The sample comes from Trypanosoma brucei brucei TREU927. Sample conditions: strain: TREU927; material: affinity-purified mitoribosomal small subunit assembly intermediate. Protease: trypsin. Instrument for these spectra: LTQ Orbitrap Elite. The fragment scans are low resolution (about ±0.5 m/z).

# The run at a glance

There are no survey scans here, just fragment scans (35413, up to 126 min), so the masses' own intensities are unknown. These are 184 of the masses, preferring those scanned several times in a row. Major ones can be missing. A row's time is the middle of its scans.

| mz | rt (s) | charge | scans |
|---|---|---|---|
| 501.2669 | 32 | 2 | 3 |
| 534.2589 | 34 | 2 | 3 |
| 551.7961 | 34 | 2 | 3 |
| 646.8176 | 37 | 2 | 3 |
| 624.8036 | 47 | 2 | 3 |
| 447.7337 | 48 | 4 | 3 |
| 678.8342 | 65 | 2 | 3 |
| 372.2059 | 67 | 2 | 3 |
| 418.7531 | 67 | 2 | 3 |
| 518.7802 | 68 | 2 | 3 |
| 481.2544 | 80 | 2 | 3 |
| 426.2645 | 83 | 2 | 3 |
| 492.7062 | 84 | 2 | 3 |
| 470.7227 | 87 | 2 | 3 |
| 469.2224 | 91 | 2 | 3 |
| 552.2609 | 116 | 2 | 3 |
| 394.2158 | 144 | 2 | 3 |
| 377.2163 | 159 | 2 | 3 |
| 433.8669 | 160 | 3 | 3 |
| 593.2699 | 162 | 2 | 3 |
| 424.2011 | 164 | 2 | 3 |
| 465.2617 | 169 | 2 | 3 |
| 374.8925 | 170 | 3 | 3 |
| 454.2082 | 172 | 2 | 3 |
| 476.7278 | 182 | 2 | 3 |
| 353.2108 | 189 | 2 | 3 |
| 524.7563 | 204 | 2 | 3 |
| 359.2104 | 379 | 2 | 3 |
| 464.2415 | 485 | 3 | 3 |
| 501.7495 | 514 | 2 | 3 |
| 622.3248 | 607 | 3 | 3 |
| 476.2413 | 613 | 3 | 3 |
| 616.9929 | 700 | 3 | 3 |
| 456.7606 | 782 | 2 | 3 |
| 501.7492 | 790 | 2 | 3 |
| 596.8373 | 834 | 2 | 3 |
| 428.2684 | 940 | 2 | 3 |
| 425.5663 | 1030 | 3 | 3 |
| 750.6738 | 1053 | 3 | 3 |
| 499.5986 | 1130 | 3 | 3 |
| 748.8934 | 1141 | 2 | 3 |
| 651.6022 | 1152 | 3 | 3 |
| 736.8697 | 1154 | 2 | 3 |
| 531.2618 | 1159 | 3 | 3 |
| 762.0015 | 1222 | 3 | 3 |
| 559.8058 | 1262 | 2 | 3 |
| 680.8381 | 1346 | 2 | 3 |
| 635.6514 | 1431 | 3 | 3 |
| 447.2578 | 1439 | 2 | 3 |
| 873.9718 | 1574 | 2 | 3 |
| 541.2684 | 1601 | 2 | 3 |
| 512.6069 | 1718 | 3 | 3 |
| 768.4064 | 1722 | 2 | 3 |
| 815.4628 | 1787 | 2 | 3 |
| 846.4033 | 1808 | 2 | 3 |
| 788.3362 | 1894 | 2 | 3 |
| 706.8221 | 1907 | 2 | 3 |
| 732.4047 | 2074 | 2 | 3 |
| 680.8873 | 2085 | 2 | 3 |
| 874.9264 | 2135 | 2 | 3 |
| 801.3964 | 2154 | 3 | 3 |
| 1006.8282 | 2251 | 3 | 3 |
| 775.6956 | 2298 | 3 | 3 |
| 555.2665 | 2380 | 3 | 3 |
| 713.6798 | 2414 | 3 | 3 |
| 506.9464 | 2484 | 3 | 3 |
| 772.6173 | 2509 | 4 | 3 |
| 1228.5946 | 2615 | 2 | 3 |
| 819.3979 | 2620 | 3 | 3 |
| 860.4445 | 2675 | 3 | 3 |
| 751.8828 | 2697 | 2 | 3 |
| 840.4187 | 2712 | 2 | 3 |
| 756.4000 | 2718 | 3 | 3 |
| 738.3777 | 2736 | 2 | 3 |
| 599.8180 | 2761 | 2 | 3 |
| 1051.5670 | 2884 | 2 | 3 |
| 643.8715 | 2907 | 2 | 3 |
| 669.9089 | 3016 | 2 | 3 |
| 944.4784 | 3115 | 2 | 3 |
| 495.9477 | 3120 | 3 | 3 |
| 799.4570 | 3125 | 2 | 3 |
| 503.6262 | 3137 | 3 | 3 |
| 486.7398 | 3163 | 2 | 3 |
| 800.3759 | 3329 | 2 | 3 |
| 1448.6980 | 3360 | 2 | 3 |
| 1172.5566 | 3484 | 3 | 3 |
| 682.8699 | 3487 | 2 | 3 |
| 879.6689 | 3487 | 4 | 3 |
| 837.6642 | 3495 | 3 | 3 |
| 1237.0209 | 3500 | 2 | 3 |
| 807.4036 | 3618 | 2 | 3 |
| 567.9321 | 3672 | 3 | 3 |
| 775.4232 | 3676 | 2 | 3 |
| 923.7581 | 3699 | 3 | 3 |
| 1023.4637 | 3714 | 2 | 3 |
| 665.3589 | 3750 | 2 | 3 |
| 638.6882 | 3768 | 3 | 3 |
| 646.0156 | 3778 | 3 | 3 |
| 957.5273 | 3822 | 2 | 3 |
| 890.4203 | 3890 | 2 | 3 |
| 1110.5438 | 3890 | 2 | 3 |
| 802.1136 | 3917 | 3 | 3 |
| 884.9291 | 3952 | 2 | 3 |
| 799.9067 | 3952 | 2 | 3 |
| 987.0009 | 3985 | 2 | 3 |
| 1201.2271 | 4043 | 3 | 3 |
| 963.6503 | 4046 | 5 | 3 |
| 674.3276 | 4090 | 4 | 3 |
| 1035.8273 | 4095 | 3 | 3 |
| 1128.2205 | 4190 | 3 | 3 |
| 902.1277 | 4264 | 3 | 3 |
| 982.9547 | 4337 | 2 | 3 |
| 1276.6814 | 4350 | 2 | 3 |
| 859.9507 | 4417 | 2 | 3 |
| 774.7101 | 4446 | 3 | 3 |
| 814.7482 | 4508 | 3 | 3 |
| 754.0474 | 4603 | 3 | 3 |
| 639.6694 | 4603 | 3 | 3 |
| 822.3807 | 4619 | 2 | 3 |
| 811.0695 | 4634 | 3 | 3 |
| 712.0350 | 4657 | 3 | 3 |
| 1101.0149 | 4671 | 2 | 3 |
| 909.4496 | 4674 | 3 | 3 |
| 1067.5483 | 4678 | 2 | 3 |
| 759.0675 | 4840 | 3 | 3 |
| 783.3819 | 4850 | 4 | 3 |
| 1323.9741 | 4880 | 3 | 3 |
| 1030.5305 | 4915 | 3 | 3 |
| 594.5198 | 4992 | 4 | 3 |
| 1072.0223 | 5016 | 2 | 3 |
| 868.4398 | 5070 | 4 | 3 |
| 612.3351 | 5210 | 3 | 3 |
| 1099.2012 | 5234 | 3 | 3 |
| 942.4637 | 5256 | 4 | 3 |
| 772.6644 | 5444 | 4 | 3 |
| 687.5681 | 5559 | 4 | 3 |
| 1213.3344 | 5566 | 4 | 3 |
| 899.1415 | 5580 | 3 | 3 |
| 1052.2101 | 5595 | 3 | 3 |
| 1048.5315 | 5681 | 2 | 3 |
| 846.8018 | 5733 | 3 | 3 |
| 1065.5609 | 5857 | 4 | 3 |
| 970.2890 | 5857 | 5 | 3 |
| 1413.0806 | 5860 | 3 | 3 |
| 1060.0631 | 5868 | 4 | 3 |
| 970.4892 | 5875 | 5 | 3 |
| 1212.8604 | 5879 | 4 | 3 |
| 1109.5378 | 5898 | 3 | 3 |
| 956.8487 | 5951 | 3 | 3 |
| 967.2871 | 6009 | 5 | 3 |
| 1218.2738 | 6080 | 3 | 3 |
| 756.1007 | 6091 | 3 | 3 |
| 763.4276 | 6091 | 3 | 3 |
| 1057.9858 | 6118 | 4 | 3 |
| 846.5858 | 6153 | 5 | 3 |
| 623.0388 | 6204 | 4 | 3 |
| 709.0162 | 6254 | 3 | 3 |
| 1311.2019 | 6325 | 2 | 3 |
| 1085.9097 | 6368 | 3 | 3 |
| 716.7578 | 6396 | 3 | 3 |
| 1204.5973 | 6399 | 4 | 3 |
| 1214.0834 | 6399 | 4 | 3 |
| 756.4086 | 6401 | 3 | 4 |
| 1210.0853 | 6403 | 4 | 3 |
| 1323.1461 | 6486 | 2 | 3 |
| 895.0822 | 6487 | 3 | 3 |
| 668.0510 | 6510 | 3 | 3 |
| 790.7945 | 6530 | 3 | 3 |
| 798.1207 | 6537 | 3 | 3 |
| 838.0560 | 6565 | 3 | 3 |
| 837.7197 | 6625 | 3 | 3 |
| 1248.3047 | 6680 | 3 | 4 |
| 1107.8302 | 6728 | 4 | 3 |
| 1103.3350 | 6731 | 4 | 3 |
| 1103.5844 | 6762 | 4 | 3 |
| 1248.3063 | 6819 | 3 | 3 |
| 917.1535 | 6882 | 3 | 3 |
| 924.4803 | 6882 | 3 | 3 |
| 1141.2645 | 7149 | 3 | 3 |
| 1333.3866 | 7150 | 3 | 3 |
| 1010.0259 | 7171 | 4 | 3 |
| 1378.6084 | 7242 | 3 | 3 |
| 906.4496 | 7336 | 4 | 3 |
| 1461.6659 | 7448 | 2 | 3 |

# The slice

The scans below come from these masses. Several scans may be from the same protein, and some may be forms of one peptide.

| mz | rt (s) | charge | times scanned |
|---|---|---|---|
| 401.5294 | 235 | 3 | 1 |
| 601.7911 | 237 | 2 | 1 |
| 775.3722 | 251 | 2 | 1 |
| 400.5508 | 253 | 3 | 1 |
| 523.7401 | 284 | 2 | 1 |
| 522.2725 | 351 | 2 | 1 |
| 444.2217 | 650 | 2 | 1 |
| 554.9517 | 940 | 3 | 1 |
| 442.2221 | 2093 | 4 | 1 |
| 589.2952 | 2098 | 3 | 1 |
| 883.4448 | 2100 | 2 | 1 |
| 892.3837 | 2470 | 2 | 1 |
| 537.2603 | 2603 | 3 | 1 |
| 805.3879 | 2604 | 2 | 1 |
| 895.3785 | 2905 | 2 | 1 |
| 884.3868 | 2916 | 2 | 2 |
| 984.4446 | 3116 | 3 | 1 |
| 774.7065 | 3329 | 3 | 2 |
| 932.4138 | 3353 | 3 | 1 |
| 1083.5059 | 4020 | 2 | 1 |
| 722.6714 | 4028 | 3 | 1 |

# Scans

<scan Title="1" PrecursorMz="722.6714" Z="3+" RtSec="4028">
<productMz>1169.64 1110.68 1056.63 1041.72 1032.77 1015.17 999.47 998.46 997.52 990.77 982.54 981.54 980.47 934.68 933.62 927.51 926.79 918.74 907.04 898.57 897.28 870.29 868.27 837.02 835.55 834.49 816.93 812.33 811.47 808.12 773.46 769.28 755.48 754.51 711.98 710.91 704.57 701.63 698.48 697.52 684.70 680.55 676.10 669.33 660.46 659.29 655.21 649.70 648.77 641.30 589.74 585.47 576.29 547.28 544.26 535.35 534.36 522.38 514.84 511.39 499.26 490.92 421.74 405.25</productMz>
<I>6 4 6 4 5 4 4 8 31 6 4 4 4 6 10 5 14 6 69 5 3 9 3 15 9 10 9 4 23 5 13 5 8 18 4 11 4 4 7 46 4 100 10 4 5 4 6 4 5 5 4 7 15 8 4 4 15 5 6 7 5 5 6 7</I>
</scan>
Explained peaks: y3 at 405.25 | y4 at 534.36 | y6 at 811.47 | y7 at 997.52 | y8 at 1110.68 | y11++ at 754.51 | y14++ at 926.79 | b7 at 773.46 | b9 at 1056.63 | b10 at 1169.64 | b10++ at 585.47 | b13++ at 816.93 | y7-NH3 at 980.47 | b10-H2O++ at 576.29 | y10++ or y5 at 697.52 | y4 M+1 at 535.35 | y6 M+1 at 812.33 | y7 M+1 at 998.46
Likeliest peptide: SVQGTWNPWLWNYETER - 0.99

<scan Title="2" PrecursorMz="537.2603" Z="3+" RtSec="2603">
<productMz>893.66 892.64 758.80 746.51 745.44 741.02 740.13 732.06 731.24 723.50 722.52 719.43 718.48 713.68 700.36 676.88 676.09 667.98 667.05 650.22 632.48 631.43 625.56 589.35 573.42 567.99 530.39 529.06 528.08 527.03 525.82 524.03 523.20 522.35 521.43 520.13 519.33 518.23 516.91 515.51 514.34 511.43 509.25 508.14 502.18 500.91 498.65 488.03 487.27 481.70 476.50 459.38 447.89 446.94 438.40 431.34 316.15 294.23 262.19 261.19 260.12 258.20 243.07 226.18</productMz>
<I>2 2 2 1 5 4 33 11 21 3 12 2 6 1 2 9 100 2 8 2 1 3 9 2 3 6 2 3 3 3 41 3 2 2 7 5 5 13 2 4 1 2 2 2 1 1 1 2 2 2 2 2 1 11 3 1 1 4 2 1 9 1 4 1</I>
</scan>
Explained peaks: y2 at 294.23 | y4 at 518.23 | y5 at 631.43 | y6 at 745.44 | y7 at 892.64 | y7++ at 446.94 | y8++ at 511.43 | y9++ at 567.99 | y10++ at 625.56 | y11++ at 676.09 | y12++ at 740.13 | b2 at 260.12 | b5 at 589.35 | b6 at 718.48 | y11-H2O++ at 667.05 | y12-H2O++ or y12-NH3++ at 731.24 | y4 M+1 at 519.33 | y5 M+1 at 632.48 | b6 M+1 at 719.43 | y6 M+1 at 746.51
Likeliest peptide: MQTDLEFNLSHFK - 0.99

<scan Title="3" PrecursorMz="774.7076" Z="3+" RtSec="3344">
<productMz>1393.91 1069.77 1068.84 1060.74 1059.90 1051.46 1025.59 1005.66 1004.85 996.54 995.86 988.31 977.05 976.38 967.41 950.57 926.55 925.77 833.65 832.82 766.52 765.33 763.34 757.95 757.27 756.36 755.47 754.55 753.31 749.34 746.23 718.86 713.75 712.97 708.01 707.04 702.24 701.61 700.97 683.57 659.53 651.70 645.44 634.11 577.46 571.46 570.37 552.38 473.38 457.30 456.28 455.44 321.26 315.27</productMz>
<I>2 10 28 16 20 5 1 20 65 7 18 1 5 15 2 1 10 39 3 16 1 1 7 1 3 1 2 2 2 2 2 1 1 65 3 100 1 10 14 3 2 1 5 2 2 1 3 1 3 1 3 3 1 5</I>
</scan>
Explained peaks: y12++ at 832.82 | y13++ at 925.77 | y14++ at 976.38 | y15++ at 1004.85 | y16++ at 1068.84 | y16+++ at 712.97 | b3 at 315.27 | b5 at 473.38 | b16++ at 996.54 | y16-H2O+++ or y16-NH3+++ at 707.04 | y16-H2O++ or y16-NH3++ at 1059.90
Likeliest peptide: SVQGTWNPWLWNYETERR - 0.90

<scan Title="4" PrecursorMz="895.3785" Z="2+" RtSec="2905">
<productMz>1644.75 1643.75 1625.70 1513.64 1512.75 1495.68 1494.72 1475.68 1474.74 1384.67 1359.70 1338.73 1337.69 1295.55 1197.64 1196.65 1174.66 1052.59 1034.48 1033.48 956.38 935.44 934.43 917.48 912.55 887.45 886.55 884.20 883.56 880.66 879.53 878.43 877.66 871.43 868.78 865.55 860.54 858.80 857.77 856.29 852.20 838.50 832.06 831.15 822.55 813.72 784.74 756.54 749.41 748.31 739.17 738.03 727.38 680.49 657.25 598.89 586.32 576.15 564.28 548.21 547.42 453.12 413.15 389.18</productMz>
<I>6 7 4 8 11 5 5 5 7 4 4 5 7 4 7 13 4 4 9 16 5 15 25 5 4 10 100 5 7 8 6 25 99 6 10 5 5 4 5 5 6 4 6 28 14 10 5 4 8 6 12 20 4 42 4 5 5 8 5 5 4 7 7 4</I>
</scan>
Explained peaks: nothing assigned
Likeliest peptide: unassigned

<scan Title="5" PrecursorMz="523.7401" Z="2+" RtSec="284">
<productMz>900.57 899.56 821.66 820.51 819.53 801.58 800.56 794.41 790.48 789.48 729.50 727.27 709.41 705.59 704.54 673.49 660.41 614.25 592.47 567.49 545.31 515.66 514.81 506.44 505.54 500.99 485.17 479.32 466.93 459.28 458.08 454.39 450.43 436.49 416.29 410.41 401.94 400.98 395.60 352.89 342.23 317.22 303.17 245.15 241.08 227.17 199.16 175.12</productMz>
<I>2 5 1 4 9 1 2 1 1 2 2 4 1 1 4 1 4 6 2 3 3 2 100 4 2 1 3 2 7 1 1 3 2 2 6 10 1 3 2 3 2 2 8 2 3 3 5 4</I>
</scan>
Explained peaks: y1 at 175.12 | y2 at 303.17 | y3 at 416.29 | y4 at 545.31 | y5 at 660.41 | y6 at 789.48 | b2-NH3 at 241.08 | b4-NH3 at 485.17 | b5-NH3 at 614.25 | b6-NH3 at 727.27 | precursor-H2O++ at 514.81 | y6 M+1 at 790.48
Likeliest peptide: QEEDEIQR - 0.98

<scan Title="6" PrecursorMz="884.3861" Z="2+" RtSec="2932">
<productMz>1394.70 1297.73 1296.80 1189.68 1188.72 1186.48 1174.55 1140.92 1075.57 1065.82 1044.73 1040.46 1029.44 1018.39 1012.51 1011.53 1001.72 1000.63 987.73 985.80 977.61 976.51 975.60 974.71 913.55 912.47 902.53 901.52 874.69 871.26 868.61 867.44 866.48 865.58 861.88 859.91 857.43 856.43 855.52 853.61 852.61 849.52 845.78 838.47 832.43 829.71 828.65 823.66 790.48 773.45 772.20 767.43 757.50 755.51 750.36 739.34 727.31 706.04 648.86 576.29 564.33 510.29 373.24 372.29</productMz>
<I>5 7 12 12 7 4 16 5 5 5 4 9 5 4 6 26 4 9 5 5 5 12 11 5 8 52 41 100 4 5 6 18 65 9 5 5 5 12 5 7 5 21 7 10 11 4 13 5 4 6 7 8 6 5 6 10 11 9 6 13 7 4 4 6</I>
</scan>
Explained peaks: y5 at 564.33 | y6 at 727.31 | y7 at 855.52 | y8 at 912.47 | y9 at 1011.53 | y10 at 1174.55 | b6 at 856.43 | b4-H2O at 576.29 | b5-H2O at 739.34 | b9-H2O at 1186.48 | b6-H2O or y7-NH3 at 838.47 | b6 M+1 at 857.43 | y8 M+1 at 913.55 | y9 M+1 at 1012.51
Likeliest peptide: EWDYYVGQYSAQMK - 0.90

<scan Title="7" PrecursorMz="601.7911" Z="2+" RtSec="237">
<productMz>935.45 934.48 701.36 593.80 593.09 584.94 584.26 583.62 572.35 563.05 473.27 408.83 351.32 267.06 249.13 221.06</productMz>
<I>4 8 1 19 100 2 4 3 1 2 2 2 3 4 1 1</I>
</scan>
Explained peaks: y5++ at 351.32 | y7++ at 473.27 | precursor-H2O++ at 593.09
Likeliest peptide: QEEDEIQRR - 0.90

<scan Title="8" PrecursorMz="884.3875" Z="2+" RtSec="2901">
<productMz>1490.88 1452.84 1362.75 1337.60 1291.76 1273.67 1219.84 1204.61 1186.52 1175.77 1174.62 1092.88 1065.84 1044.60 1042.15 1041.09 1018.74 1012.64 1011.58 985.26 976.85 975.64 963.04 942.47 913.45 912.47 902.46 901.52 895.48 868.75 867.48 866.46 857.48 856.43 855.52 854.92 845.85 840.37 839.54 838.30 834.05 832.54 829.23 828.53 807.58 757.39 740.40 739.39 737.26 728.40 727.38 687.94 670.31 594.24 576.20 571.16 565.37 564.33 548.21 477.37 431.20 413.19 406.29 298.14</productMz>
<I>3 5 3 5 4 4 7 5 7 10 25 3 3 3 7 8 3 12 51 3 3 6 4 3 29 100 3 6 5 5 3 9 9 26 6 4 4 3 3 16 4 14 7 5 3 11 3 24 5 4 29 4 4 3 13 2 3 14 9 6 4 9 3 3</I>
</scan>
The same precursor as scan 6. The peaks in common include scan 6's b6, y5, y6, y7, y8, y9 and y10.
Explained peaks: y3 at 406.29 | y4 at 477.37 | y5 at 564.33 | y6 at 727.38 | y7 at 855.52 | y8 at 912.47 | y9 at 1011.58 | y10 at 1174.62 | y11 at 1337.60 | y12 at 1452.84 | b3 at 431.20 | b4 at 594.24 | b5 at 757.39 | b6 at 856.43 | b7 at 913.45 | b9 at 1204.61 | b11 at 1362.75 | b2-H2O at 298.14 | b3-H2O at 413.19 | b4-H2O at 576.20 | b5-H2O at 739.39 | b9-H2O at 1186.52 | b10-H2O at 1273.67 | a6 at 828.53 | b6-H2O or y7-NH3 at 838.30 | y5 M+1 at 565.37 | y6 M+1 at 728.40 | b5-H2O M+1 at 740.40 | b6 M+1 at 857.48 | y9 M+1 at 1012.64 | y10 M+1 at 1175.77
Likeliest peptide: EWDYYVGQYSAQMK - 0.99

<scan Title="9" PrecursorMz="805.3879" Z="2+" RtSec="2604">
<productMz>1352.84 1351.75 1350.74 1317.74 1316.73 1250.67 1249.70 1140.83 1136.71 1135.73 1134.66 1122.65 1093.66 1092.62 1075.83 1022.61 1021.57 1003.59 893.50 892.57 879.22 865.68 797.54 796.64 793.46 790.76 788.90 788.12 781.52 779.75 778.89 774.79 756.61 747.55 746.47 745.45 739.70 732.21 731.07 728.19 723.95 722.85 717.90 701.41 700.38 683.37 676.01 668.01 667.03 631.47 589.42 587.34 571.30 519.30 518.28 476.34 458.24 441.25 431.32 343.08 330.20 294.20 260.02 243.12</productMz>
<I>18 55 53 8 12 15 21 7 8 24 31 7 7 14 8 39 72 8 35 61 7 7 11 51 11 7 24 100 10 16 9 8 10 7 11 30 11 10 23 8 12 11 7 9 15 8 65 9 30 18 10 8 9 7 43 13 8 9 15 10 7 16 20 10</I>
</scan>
The same neutral mass as scan 2, at another charge and at about the same time. Shared peaks include that scan's b2, b5, y2, y4, y5, y6, y7 and y11++.
Explained peaks: y2 at 294.20 | y3 at 431.32 | y4 at 518.28 | y5 at 631.47 | y6 at 745.45 | y7 at 892.57 | y8 at 1021.57 | y9 at 1134.66 | y10 at 1249.70 | y11 at 1350.74 | y11++ at 676.01 | b2 at 260.02 | b4 at 476.34 | b5 at 589.42 | b9 at 1092.62 | b11 at 1316.73 | y8-H2O at 1003.59 | y11-H2O++ at 667.03 | y12-H2O++ at 731.07 | b2-NH3 at 243.12 | b4-H2O at 458.24 | b5-H2O at 571.30 | b6-H2O at 700.38 | precursor-H2O++ at 796.64 | y4 M+1 at 519.30 | b6-H2O M+1 at 701.41 | y6 M+1 at 746.47 | y7 M+1 at 893.50 | y8 M+1 at 1022.61 | b9 M+1 at 1093.66 | y9 M+1 at 1135.73 | y10 M+1 at 1250.67 | b11 M+1 at 1317.74 | y11 M+1 at 1351.75
Likeliest peptide: MQTDLEFNLSHFK - 0.99

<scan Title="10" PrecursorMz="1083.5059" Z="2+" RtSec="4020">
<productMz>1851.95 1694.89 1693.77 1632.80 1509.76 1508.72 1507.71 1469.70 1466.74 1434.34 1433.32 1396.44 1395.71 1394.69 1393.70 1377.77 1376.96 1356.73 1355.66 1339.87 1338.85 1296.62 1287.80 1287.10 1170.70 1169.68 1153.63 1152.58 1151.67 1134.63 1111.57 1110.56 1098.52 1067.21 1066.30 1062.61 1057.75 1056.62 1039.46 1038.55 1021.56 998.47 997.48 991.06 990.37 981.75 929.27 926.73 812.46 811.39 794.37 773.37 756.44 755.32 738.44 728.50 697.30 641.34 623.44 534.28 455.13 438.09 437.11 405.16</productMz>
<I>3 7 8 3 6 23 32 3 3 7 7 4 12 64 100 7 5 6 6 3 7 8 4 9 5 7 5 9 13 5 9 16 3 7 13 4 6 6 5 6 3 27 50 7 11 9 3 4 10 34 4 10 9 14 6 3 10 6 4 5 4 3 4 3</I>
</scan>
The same neutral mass as scan 1, in a different charge state and at about the same time. Shared peaks include scan 1's b7, b9, b10, y3, y4, y6, y7 and y8.
Explained peaks: y3 at 405.16 | y4 at 534.28 | y5 at 697.30 | y6 at 811.39 | y7 at 997.48 | y8 at 1110.56 | y9 at 1296.62 | y10 at 1393.70 | y11 at 1507.71 | y12 at 1693.77 | y14 at 1851.95 | y15++ at 990.37 | b7 at 773.37 | b9 at 1056.62 | b10 at 1169.68 | b11 at 1355.66 | b12 at 1469.70 | b13 at 1632.80 | y6-NH3 at 794.37 | y15-H2O++ at 981.75 | b5-H2O at 455.13 | b6-H2O at 641.34 | b7-H2O at 755.32 | b9-H2O at 1038.55 | b10-H2O at 1151.67 | y6 M+1 at 812.46 | y7 M+1 at 998.47 | y8 M+1 at 1111.57 | b10 M+1 at 1170.70 | b11 M+1 at 1356.73 | y10 M+1 at 1394.69 | y11 M+1 at 1508.72 | y12 M+1 at 1694.89
Likeliest peptide: SVQGTWNPWLWNYETER - 0.99

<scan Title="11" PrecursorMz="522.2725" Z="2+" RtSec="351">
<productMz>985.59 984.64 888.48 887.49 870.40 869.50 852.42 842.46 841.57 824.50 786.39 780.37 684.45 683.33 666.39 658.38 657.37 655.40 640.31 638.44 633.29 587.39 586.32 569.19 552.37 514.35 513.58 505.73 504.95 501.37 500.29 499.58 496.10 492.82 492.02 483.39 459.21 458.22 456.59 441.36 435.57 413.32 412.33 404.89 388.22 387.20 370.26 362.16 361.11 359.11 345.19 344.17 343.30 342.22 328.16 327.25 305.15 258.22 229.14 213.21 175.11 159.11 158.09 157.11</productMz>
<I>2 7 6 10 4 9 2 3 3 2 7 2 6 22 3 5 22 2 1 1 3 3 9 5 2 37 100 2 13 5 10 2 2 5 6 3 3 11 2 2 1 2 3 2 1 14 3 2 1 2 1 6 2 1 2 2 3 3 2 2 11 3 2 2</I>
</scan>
Explained peaks: y1 at 175.11 | y4 at 586.32 | y5 at 657.37 | y6 at 786.39 | y7 at 887.49 | b2 at 258.22 | b3 at 387.20 | b4 at 458.22 | b6 at 683.33 | b7 at 869.50 | y1-NH3 at 158.09 | y2-NH3 at 344.17 | y4-NH3 at 569.19 | b3-NH3 at 370.26 | b6-NH3 at 666.39 | a3 at 359.11 | precursor-H2O++ at 513.58 | imm. W at 159.11 | b3 M+1 at 388.22 | b4 M+1 at 459.21 | y4 M+1 at 587.39 | y5 M+1 at 658.38 | b6 M+1 at 684.45 | y7 M+1 at 888.48
Likeliest peptide: RTEAPQWR - 0.99

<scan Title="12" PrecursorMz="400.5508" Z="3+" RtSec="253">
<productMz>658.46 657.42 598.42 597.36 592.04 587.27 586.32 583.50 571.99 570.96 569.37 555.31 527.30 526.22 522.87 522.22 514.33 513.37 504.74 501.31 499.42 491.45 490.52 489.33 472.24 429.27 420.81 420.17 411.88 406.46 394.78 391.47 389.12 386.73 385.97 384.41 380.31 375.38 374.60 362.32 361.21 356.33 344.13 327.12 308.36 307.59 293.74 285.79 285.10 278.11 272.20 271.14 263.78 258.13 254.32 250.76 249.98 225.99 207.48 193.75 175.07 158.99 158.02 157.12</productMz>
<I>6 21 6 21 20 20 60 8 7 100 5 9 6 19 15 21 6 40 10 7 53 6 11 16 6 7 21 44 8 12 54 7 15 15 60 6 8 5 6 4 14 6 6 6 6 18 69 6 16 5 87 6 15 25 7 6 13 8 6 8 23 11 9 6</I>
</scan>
Against scan 11, this peptide measures about 156.10 Da heavier. Recurring here: scan 11's y1, y4 and y5.
Explained peaks: y1 at 175.07 | y2 at 361.21 | y3 at 489.33 | y4 at 586.32 | y4++ at 293.74 | y5 at 657.42 | y8++ at 522.22 | b4++ at 272.20 | b5++ at 307.59 | b6++ at 356.33 | b7++ at 420.17 | b8++ at 513.37 | precursor-H2O+++ at 394.78 | imm. W at 158.99 | y2 M+1 at 362.32 | y4 M+1 at 587.27 | y5 M+1 at 658.46
Likeliest peptide: RRTEAPQWR - 0.99

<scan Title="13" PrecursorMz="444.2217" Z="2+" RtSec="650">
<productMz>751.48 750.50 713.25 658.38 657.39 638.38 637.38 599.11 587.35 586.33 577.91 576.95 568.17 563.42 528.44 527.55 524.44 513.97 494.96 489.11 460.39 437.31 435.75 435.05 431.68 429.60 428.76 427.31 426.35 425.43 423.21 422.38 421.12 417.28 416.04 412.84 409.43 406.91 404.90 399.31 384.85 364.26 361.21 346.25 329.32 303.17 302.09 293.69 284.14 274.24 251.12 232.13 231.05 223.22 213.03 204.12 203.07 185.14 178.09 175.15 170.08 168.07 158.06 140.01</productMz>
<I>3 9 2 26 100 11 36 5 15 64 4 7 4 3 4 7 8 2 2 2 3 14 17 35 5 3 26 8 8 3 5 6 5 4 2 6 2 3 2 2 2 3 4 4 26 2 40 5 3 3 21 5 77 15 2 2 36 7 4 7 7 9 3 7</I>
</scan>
Against scan 11, this peptide measures about 156.10 Da lighter. The peaks in common include that scan's y1, y4 and y5. Shifted by that mass: that scan's b3 to 231.05 (b2 here), b4 to 302.09 (b3 here), b7 to 713.25 (b6 here).
Explained peaks: y1 at 175.15 | y2 at 361.21 | y4 at 586.33 | y5 at 657.39 | y5++ at 329.32 | b2 at 231.05 | b3 at 302.09 | b4 at 399.31 | b6 at 713.25 | b2-H2O at 213.03 | b3-H2O at 284.14 | a2 at 203.07 | a3 at 274.24 | precursor-H2O++ at 435.05 | y4 M+1 at 587.35 | y5 M+1 at 658.38
Likeliest peptide: TEAPQWR - 0.99

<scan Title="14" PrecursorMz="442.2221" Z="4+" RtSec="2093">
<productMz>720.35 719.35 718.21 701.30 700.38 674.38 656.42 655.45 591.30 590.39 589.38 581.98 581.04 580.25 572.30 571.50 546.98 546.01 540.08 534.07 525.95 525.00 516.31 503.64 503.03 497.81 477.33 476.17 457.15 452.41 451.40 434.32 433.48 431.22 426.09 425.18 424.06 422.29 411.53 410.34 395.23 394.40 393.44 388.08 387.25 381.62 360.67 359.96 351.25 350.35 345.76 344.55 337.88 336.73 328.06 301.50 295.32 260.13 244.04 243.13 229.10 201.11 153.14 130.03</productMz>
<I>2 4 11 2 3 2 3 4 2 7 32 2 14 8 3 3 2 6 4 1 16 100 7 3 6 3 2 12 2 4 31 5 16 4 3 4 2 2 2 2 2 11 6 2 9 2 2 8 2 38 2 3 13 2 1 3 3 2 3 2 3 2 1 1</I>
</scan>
Explained peaks: y5++ at 337.88 | y6++ at 394.40 | y7++ at 451.40 | y8++ at 525.00 | y8+++ at 350.35 | b4 at 476.17 | b6 at 718.21 | b7++ at 433.48 | y9-H2O+++ at 387.25 | b6-H2O at 700.38 | y9++ or b5 at 589.38 | b4 M+1 at 477.33 | b6-H2O M+1 at 701.30 | b6 M+1 at 719.35
Likeliest peptide: MQTDLEFNLSHFKR - 0.99

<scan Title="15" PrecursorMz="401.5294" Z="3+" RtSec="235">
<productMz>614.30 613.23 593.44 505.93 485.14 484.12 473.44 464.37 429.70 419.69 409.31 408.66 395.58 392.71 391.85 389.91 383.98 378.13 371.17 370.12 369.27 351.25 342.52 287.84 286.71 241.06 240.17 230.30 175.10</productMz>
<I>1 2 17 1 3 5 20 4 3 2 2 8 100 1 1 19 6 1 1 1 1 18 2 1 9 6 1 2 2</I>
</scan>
Explained peaks: y4++ at 286.71 | y5++ at 351.25 | y6++ at 408.66 | y7++ at 473.44 | y7-H2O++ at 464.37 | b2-NH3 at 241.06 | b4-H2O at 484.12 | b5-H2O at 613.23 | precursor-H2O+++ at 395.58
Likeliest peptide: QEEDEIQRR - 0.99

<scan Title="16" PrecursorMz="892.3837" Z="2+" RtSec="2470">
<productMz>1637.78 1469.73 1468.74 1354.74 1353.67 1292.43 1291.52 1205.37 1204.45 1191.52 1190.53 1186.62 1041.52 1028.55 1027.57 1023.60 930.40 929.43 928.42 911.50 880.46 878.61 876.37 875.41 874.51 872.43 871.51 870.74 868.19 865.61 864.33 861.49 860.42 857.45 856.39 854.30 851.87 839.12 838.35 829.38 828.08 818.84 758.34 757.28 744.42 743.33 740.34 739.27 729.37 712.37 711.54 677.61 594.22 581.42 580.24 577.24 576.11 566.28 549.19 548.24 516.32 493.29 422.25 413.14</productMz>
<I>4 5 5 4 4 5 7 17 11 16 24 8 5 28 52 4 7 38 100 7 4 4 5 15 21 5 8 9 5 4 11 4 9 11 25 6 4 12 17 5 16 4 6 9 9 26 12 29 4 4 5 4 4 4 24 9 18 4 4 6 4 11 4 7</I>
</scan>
Relative to scan 8, this peptide measures about 15.99 Da heavier. Recurring here: scan 8's b4, b5, b6 and b9. Shifted by that mass: that scan's y3 to 422.25, y4 to 493.29, y5 to 580.24, y6 to 743.33, y8 to 928.42.
Explained peaks: y3 at 422.25 | y4 at 493.29 | y5 at 580.24 | y6 at 743.33 | y8 at 928.42 | y9 at 1027.57 | y10 at 1190.53 | y11 at 1353.67 | y12 at 1468.74 | y13++ at 828.08 | b4 at 594.22 | b5 at 757.28 | b6 at 856.39 | b8 at 1041.52 | b9 at 1204.45 | b10 at 1291.52 | y7-NH3 at 854.30 | y13-H2O++ at 818.84 | b3-H2O at 413.14 | b4-H2O at 576.11 | b5-H2O at 739.27 | b6-H2O at 838.35 | b9-H2O at 1186.62 | a4 at 566.28 | a5 at 729.37 | b4-H2O M+1 at 577.24 | y5 M+1 at 581.42 | b5-H2O M+1 at 740.34 | y6 M+1 at 744.42 | b5 M+1 at 758.34 | b6 M+1 at 857.45 | y8 M+1 at 929.43 | y9 M+1 at 1028.55 | y10 M+1 at 1191.52 | b10 M+1 at 1292.43
Likeliest peptide: EWDYYVGQYSAQM[Oxidation]K - 0.99

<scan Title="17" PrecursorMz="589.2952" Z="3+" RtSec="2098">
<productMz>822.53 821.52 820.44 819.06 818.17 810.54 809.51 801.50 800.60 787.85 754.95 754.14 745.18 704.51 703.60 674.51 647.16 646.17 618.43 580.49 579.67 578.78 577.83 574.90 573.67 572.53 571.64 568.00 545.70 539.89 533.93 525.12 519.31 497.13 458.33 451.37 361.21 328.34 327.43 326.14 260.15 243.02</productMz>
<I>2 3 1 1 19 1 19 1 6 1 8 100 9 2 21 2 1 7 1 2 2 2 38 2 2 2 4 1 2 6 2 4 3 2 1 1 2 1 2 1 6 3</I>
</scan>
Compared with scan 2, the neutral mass is about 156.10 Da heavier. The peaks in common include scan 2's b2. Shifted by that mass, divided by the ion's charge: that scan's y7++ to 525.12 (y8++ here), y9++ to 646.17 (y10++ here), y10++ to 703.60 (y11++ here), y11++ to 754.14 (y12++ here), y12++ to 818.17 (y13++ here).
Explained peaks: y8++ at 525.12 | y10++ at 646.17 | y11++ at 703.60 | y12++ at 754.14 | y13++ at 818.17 | y13+++ at 545.70 | b2 at 260.15 | y12-H2O++ at 745.18 | b2-NH3 at 243.02
Likeliest peptide: MQTDLEFNLSHFKR - 0.99

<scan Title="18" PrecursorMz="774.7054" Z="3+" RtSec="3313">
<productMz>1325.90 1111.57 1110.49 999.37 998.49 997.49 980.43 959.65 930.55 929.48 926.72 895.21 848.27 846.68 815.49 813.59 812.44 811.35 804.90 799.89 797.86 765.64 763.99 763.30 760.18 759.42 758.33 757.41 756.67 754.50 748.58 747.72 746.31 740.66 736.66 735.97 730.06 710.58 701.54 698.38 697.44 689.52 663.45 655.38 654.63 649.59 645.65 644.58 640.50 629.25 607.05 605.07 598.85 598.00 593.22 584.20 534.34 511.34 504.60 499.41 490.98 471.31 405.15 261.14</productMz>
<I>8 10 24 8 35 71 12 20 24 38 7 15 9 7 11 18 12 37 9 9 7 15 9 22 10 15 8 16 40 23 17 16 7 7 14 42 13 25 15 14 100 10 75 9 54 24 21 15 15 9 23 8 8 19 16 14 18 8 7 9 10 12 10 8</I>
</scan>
Against scan 10, the neutral mass is about 156.10 Da heavier. Recurring here: scan 10's y3, y4, y6, y7 and y8. Moved by the same mass: scan 10's b7 to 929.48 (b8 here), b10 to 1325.90 (b11 here).
Explained peaks: y3 at 405.15 | y4 at 534.34 | y6 at 811.35 | y7 at 997.49 | y7++ at 499.41 | y8 at 1110.49 | y11++ at 754.50 | y14++ at 926.72 | b4 at 471.31 | b6 at 629.25 | b7 at 815.49 | b8 at 929.48 | b10++ at 607.05 | b11 at 1325.90 | b11++ at 663.45 | b12++ at 756.67 | b13++ at 813.59 | b14++ at 895.21 | b15++ at 959.65 | y7-NH3 at 980.43 | b5-NH3 at 511.34 | b10-H2O++ at 598.00 | b11-H2O++ at 654.63 | y5 or y10++ at 697.44 | y6 M+1 at 812.44 | b8 M+1 at 930.55 | y7 M+1 at 998.49 | y8 M+1 at 1111.57
Likeliest peptide: RSVQGTWNPWLWNYETER - 0.99

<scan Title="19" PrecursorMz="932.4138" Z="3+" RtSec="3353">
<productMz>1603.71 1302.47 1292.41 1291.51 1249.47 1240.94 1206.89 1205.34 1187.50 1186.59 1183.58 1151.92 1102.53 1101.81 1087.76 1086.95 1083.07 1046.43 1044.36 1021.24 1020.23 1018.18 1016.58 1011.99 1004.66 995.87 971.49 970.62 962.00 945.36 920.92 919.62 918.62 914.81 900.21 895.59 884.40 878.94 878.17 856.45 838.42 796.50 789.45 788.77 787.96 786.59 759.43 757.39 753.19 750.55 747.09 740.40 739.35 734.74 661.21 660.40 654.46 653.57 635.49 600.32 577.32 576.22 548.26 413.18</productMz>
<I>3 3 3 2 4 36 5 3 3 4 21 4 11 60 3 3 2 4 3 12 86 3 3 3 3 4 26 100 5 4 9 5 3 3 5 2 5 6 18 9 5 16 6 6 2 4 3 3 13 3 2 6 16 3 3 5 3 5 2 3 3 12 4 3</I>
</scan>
Compared with scan 16, this peptide measures about 1011.47 Da heavier. Shared peaks include scan 16's b5, b6 and b10.
Explained peaks: y5 at 660.40 | y6 at 789.45 | y8 at 1046.43 | y12++ at 753.19 | y13++ at 796.50 | y14++ at 878.17 | y16++ at 970.62 | y17++ at 1020.23 | y18++ at 1101.81 | y20++ at 1240.94 | b5 at 757.39 | b6 at 856.45 | b10 at 1291.51 | b3-H2O at 413.18 | b4-H2O at 576.22 | b5-H2O at 739.35 | b6-H2O at 838.42 | b13-H2O at 1603.71 | b4-H2O M+1 at 577.32 | b5-H2O M+1 at 740.40
Likeliest peptide: EWDYYVGQYSAQMKQEEDEIQR - 0.99

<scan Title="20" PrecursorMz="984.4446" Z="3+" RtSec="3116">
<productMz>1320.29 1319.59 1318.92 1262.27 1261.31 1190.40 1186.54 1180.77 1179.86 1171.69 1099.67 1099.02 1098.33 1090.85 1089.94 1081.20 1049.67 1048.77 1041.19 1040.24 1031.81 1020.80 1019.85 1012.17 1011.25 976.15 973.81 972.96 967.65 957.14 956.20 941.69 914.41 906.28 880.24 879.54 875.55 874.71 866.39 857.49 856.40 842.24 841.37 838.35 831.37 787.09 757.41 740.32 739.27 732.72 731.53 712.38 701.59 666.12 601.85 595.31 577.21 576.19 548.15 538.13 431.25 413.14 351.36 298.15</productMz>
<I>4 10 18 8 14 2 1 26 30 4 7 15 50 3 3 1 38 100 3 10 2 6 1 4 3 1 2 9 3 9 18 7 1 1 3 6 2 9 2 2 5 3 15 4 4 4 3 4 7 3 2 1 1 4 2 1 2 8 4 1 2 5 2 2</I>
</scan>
Compared with scan 19, this peptide measures about 156.09 Da heavier. The peaks in common include that scan's b5 and b6. Moved by the same mass, divided by the ion's charge: that scan's y13++ to 874.71 (y14++ here), y14++ to 956.20 (y15++ here), y16++ to 1048.77 (y17++ here), y17++ to 1098.33 (y18++ here), y18++ to 1179.86 (y19++ here).
Explained peaks: y5++ at 351.36 | y10++ at 666.12 | y14++ at 874.71 | y15++ at 956.20 | y17++ at 1048.77 | y18++ at 1098.33 | y19++ at 1179.86 | y20++ at 1261.31 | y20+++ at 841.37 | y21++ at 1318.92 | y21+++ at 879.54 | b5 at 757.41 | b6 at 856.40 | b19++ at 1190.40 | b3-H2O at 413.14 | b4-H2O at 576.19 | b5-H2O at 739.27 | b6-H2O at 838.35 | b4-H2O M+1 at 577.21 | b5-H2O M+1 at 740.32 | b6 M+1 at 857.49
Likeliest peptide: EWDYYVGQYSAQMKQEEDEIQRR - 0.99

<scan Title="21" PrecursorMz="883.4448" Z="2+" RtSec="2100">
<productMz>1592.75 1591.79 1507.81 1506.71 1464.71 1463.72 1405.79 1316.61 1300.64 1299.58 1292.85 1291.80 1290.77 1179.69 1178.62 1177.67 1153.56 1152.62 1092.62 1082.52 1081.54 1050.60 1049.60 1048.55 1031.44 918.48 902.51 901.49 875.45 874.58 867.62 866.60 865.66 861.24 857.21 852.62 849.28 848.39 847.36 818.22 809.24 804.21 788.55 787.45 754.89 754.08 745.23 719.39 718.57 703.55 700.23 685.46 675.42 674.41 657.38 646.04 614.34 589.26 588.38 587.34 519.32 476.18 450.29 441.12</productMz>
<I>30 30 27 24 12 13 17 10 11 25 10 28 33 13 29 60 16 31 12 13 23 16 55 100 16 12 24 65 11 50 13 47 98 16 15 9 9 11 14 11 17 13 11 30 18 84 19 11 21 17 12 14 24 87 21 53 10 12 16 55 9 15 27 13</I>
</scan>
Same neutral mass as scan 17, at another charge and at about the same time. The peaks in common include that scan's y10++, y11++, y12++ and y13++.
Explained peaks: y3 at 450.29 | y4 at 587.34 | y5 at 674.41 | y6 at 787.45 | y7 at 901.49 | y8 at 1048.55 | y9 at 1177.67 | y10 at 1290.77 | y10++ at 646.04 | y11 at 1405.79 | y11++ at 703.55 | y12 at 1506.71 | y12++ at 754.08 | y13++ at 818.22 | b4 at 476.18 | b5 at 589.26 | b9 at 1092.62 | b11 at 1316.61 | b12 at 1463.72 | b13 at 1591.79 | y5-NH3 at 657.38 | b6-H2O at 700.23 | b7-H2O at 847.36 | b11-NH3 at 1299.58 | precursor-H2O++ at 874.58 | y4 M+1 at 588.38 | y5 M+1 at 675.42 | y6 M+1 at 788.55 | y7 M+1 at 902.51 | y8 M+1 at 1049.60 | y9 M+1 at 1178.62 | y10 M+1 at 1291.80 | b11-NH3 M+1 at 1300.64 | b12 M+1 at 1464.71 | y12 M+1 at 1507.81 | b13 M+1 at 1592.75
Likeliest peptide: MQTDLEFNLSHFKR - 0.90

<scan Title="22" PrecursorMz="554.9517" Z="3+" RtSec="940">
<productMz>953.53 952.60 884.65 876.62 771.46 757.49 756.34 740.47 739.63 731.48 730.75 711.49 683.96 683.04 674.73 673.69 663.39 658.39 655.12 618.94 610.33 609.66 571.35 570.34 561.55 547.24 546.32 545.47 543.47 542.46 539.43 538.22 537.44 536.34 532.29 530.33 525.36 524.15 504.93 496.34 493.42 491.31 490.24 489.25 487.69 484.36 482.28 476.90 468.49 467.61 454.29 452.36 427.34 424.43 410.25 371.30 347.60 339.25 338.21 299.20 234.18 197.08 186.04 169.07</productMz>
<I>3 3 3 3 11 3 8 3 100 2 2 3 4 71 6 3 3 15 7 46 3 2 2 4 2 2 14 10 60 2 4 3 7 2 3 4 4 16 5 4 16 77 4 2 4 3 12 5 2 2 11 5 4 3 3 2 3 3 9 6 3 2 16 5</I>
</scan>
Explained peaks: y2 at 338.21 | y4 at 524.15 | y6 at 756.34 | y8++ at 476.90 | y10++ at 618.94 | y11++ at 683.04 | y12++ at 739.63 | y12+++ at 493.42 | b2 at 186.04 | b3 at 299.20 | b4 at 427.34 | b6 at 711.49 | b8++ at 454.29 | b9++ at 504.93 | b10++ at 570.34 | b12++ at 663.39 | b2-NH3 at 169.07 | y6 M+1 at 757.49
Likeliest peptide: GQLQQRPVTMGEYR - 0.99

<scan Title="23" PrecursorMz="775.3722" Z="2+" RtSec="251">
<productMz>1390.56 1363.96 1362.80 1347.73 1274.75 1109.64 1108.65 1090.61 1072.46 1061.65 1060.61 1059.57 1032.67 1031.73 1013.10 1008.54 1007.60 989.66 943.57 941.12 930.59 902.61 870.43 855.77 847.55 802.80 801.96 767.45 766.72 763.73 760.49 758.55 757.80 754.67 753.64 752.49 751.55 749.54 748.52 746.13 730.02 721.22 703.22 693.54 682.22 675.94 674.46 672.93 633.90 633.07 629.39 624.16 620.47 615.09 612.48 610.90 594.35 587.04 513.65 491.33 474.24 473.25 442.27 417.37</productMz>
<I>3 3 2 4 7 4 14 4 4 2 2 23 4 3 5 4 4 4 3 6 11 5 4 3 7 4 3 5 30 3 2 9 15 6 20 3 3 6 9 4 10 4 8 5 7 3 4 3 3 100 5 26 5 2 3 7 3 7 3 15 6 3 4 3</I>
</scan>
Explained peaks: y4 at 491.33 | y5 at 620.47 | y6 at 748.52 | y7 at 847.55 | y8 at 1007.60 | y9 at 1108.65 | y10++ at 633.07 | b8 at 930.59 | b9 at 1059.57 | b11 at 1274.75 | y8-H2O at 989.66 | y9-H2O at 1090.61 | y10-H2O++ at 624.16 | y11-NH3 at 1362.80 | a8 at 902.61 | a12 at 1347.73 | precursor-H2O++ at 766.72 | y6 M+1 at 749.54 | b9 M+1 at 1060.61 | y9 M+1 at 1109.64 | y11-NH3 M+1 at 1363.96
Likeliest peptide: VADRTC[Carbamidomethyl]VQEQSTR - 0.99

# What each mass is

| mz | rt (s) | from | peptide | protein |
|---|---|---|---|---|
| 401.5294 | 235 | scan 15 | QEEDEIQRR | Tb04.3I12.430 |
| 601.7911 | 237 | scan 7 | QEEDEIQRR | Tb04.3I12.430 |
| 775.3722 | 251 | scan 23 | VADRTC[Carbamidomethyl]VQEQSTR | Tb04.3I12.430 |
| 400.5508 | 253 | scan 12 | RRTEAPQWR | Tb04.3I12.430 |
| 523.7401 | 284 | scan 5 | QEEDEIQR | Tb04.3I12.430 |
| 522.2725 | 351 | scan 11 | RTEAPQWR | Tb04.3I12.430 |
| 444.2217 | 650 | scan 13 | TEAPQWR | Tb04.3I12.430 |
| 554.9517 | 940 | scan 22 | GQLQQRPVTMGEYR | Tb04.3I12.430 |
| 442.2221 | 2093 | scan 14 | MQTDLEFNLSHFKR | Tb04.3I12.430 |
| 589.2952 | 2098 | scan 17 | MQTDLEFNLSHFKR | Tb04.3I12.430 |
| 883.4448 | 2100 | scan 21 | MQTDLEFNLSHFKR | Tb04.3I12.430 |
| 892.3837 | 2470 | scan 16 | EWDYYVGQYSAQM[Oxidation]K | Tb04.3I12.430 |
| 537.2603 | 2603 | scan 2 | MQTDLEFNLSHFK | Tb04.3I12.430 |
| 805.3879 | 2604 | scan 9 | MQTDLEFNLSHFK | Tb04.3I12.430 |
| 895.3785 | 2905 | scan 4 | no label | - |
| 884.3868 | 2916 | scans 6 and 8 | EWDYYVGQYSAQMK | Tb04.3I12.430 |
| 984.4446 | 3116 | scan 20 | EWDYYVGQYSAQMKQEEDEIQRR | Tb04.3I12.430 |
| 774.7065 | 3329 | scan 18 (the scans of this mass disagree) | RSVQGTWNPWLWNYETER | Tb04.3I12.430 |
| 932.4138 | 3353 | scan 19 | EWDYYVGQYSAQMKQEEDEIQR | Tb04.3I12.430 |
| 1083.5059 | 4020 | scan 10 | SVQGTWNPWLWNYETER | Tb04.3I12.430 |
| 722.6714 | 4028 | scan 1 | SVQGTWNPWLWNYETER | Tb04.3I12.430 |

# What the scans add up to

- Scans 1, 2, 3, 5, 6, 7, 8, 9, 10, 11, 12, 13, 14, 15, 16, 17, 18, 19, 20, 21, 22 and 23: 15 peptides of Large ribosomal subunit protein mL43 (Tb04.3I12.430, Q583E5). These scans cover residues 107-133, 140-175, 189-202 and 207-220 of its 260 residues.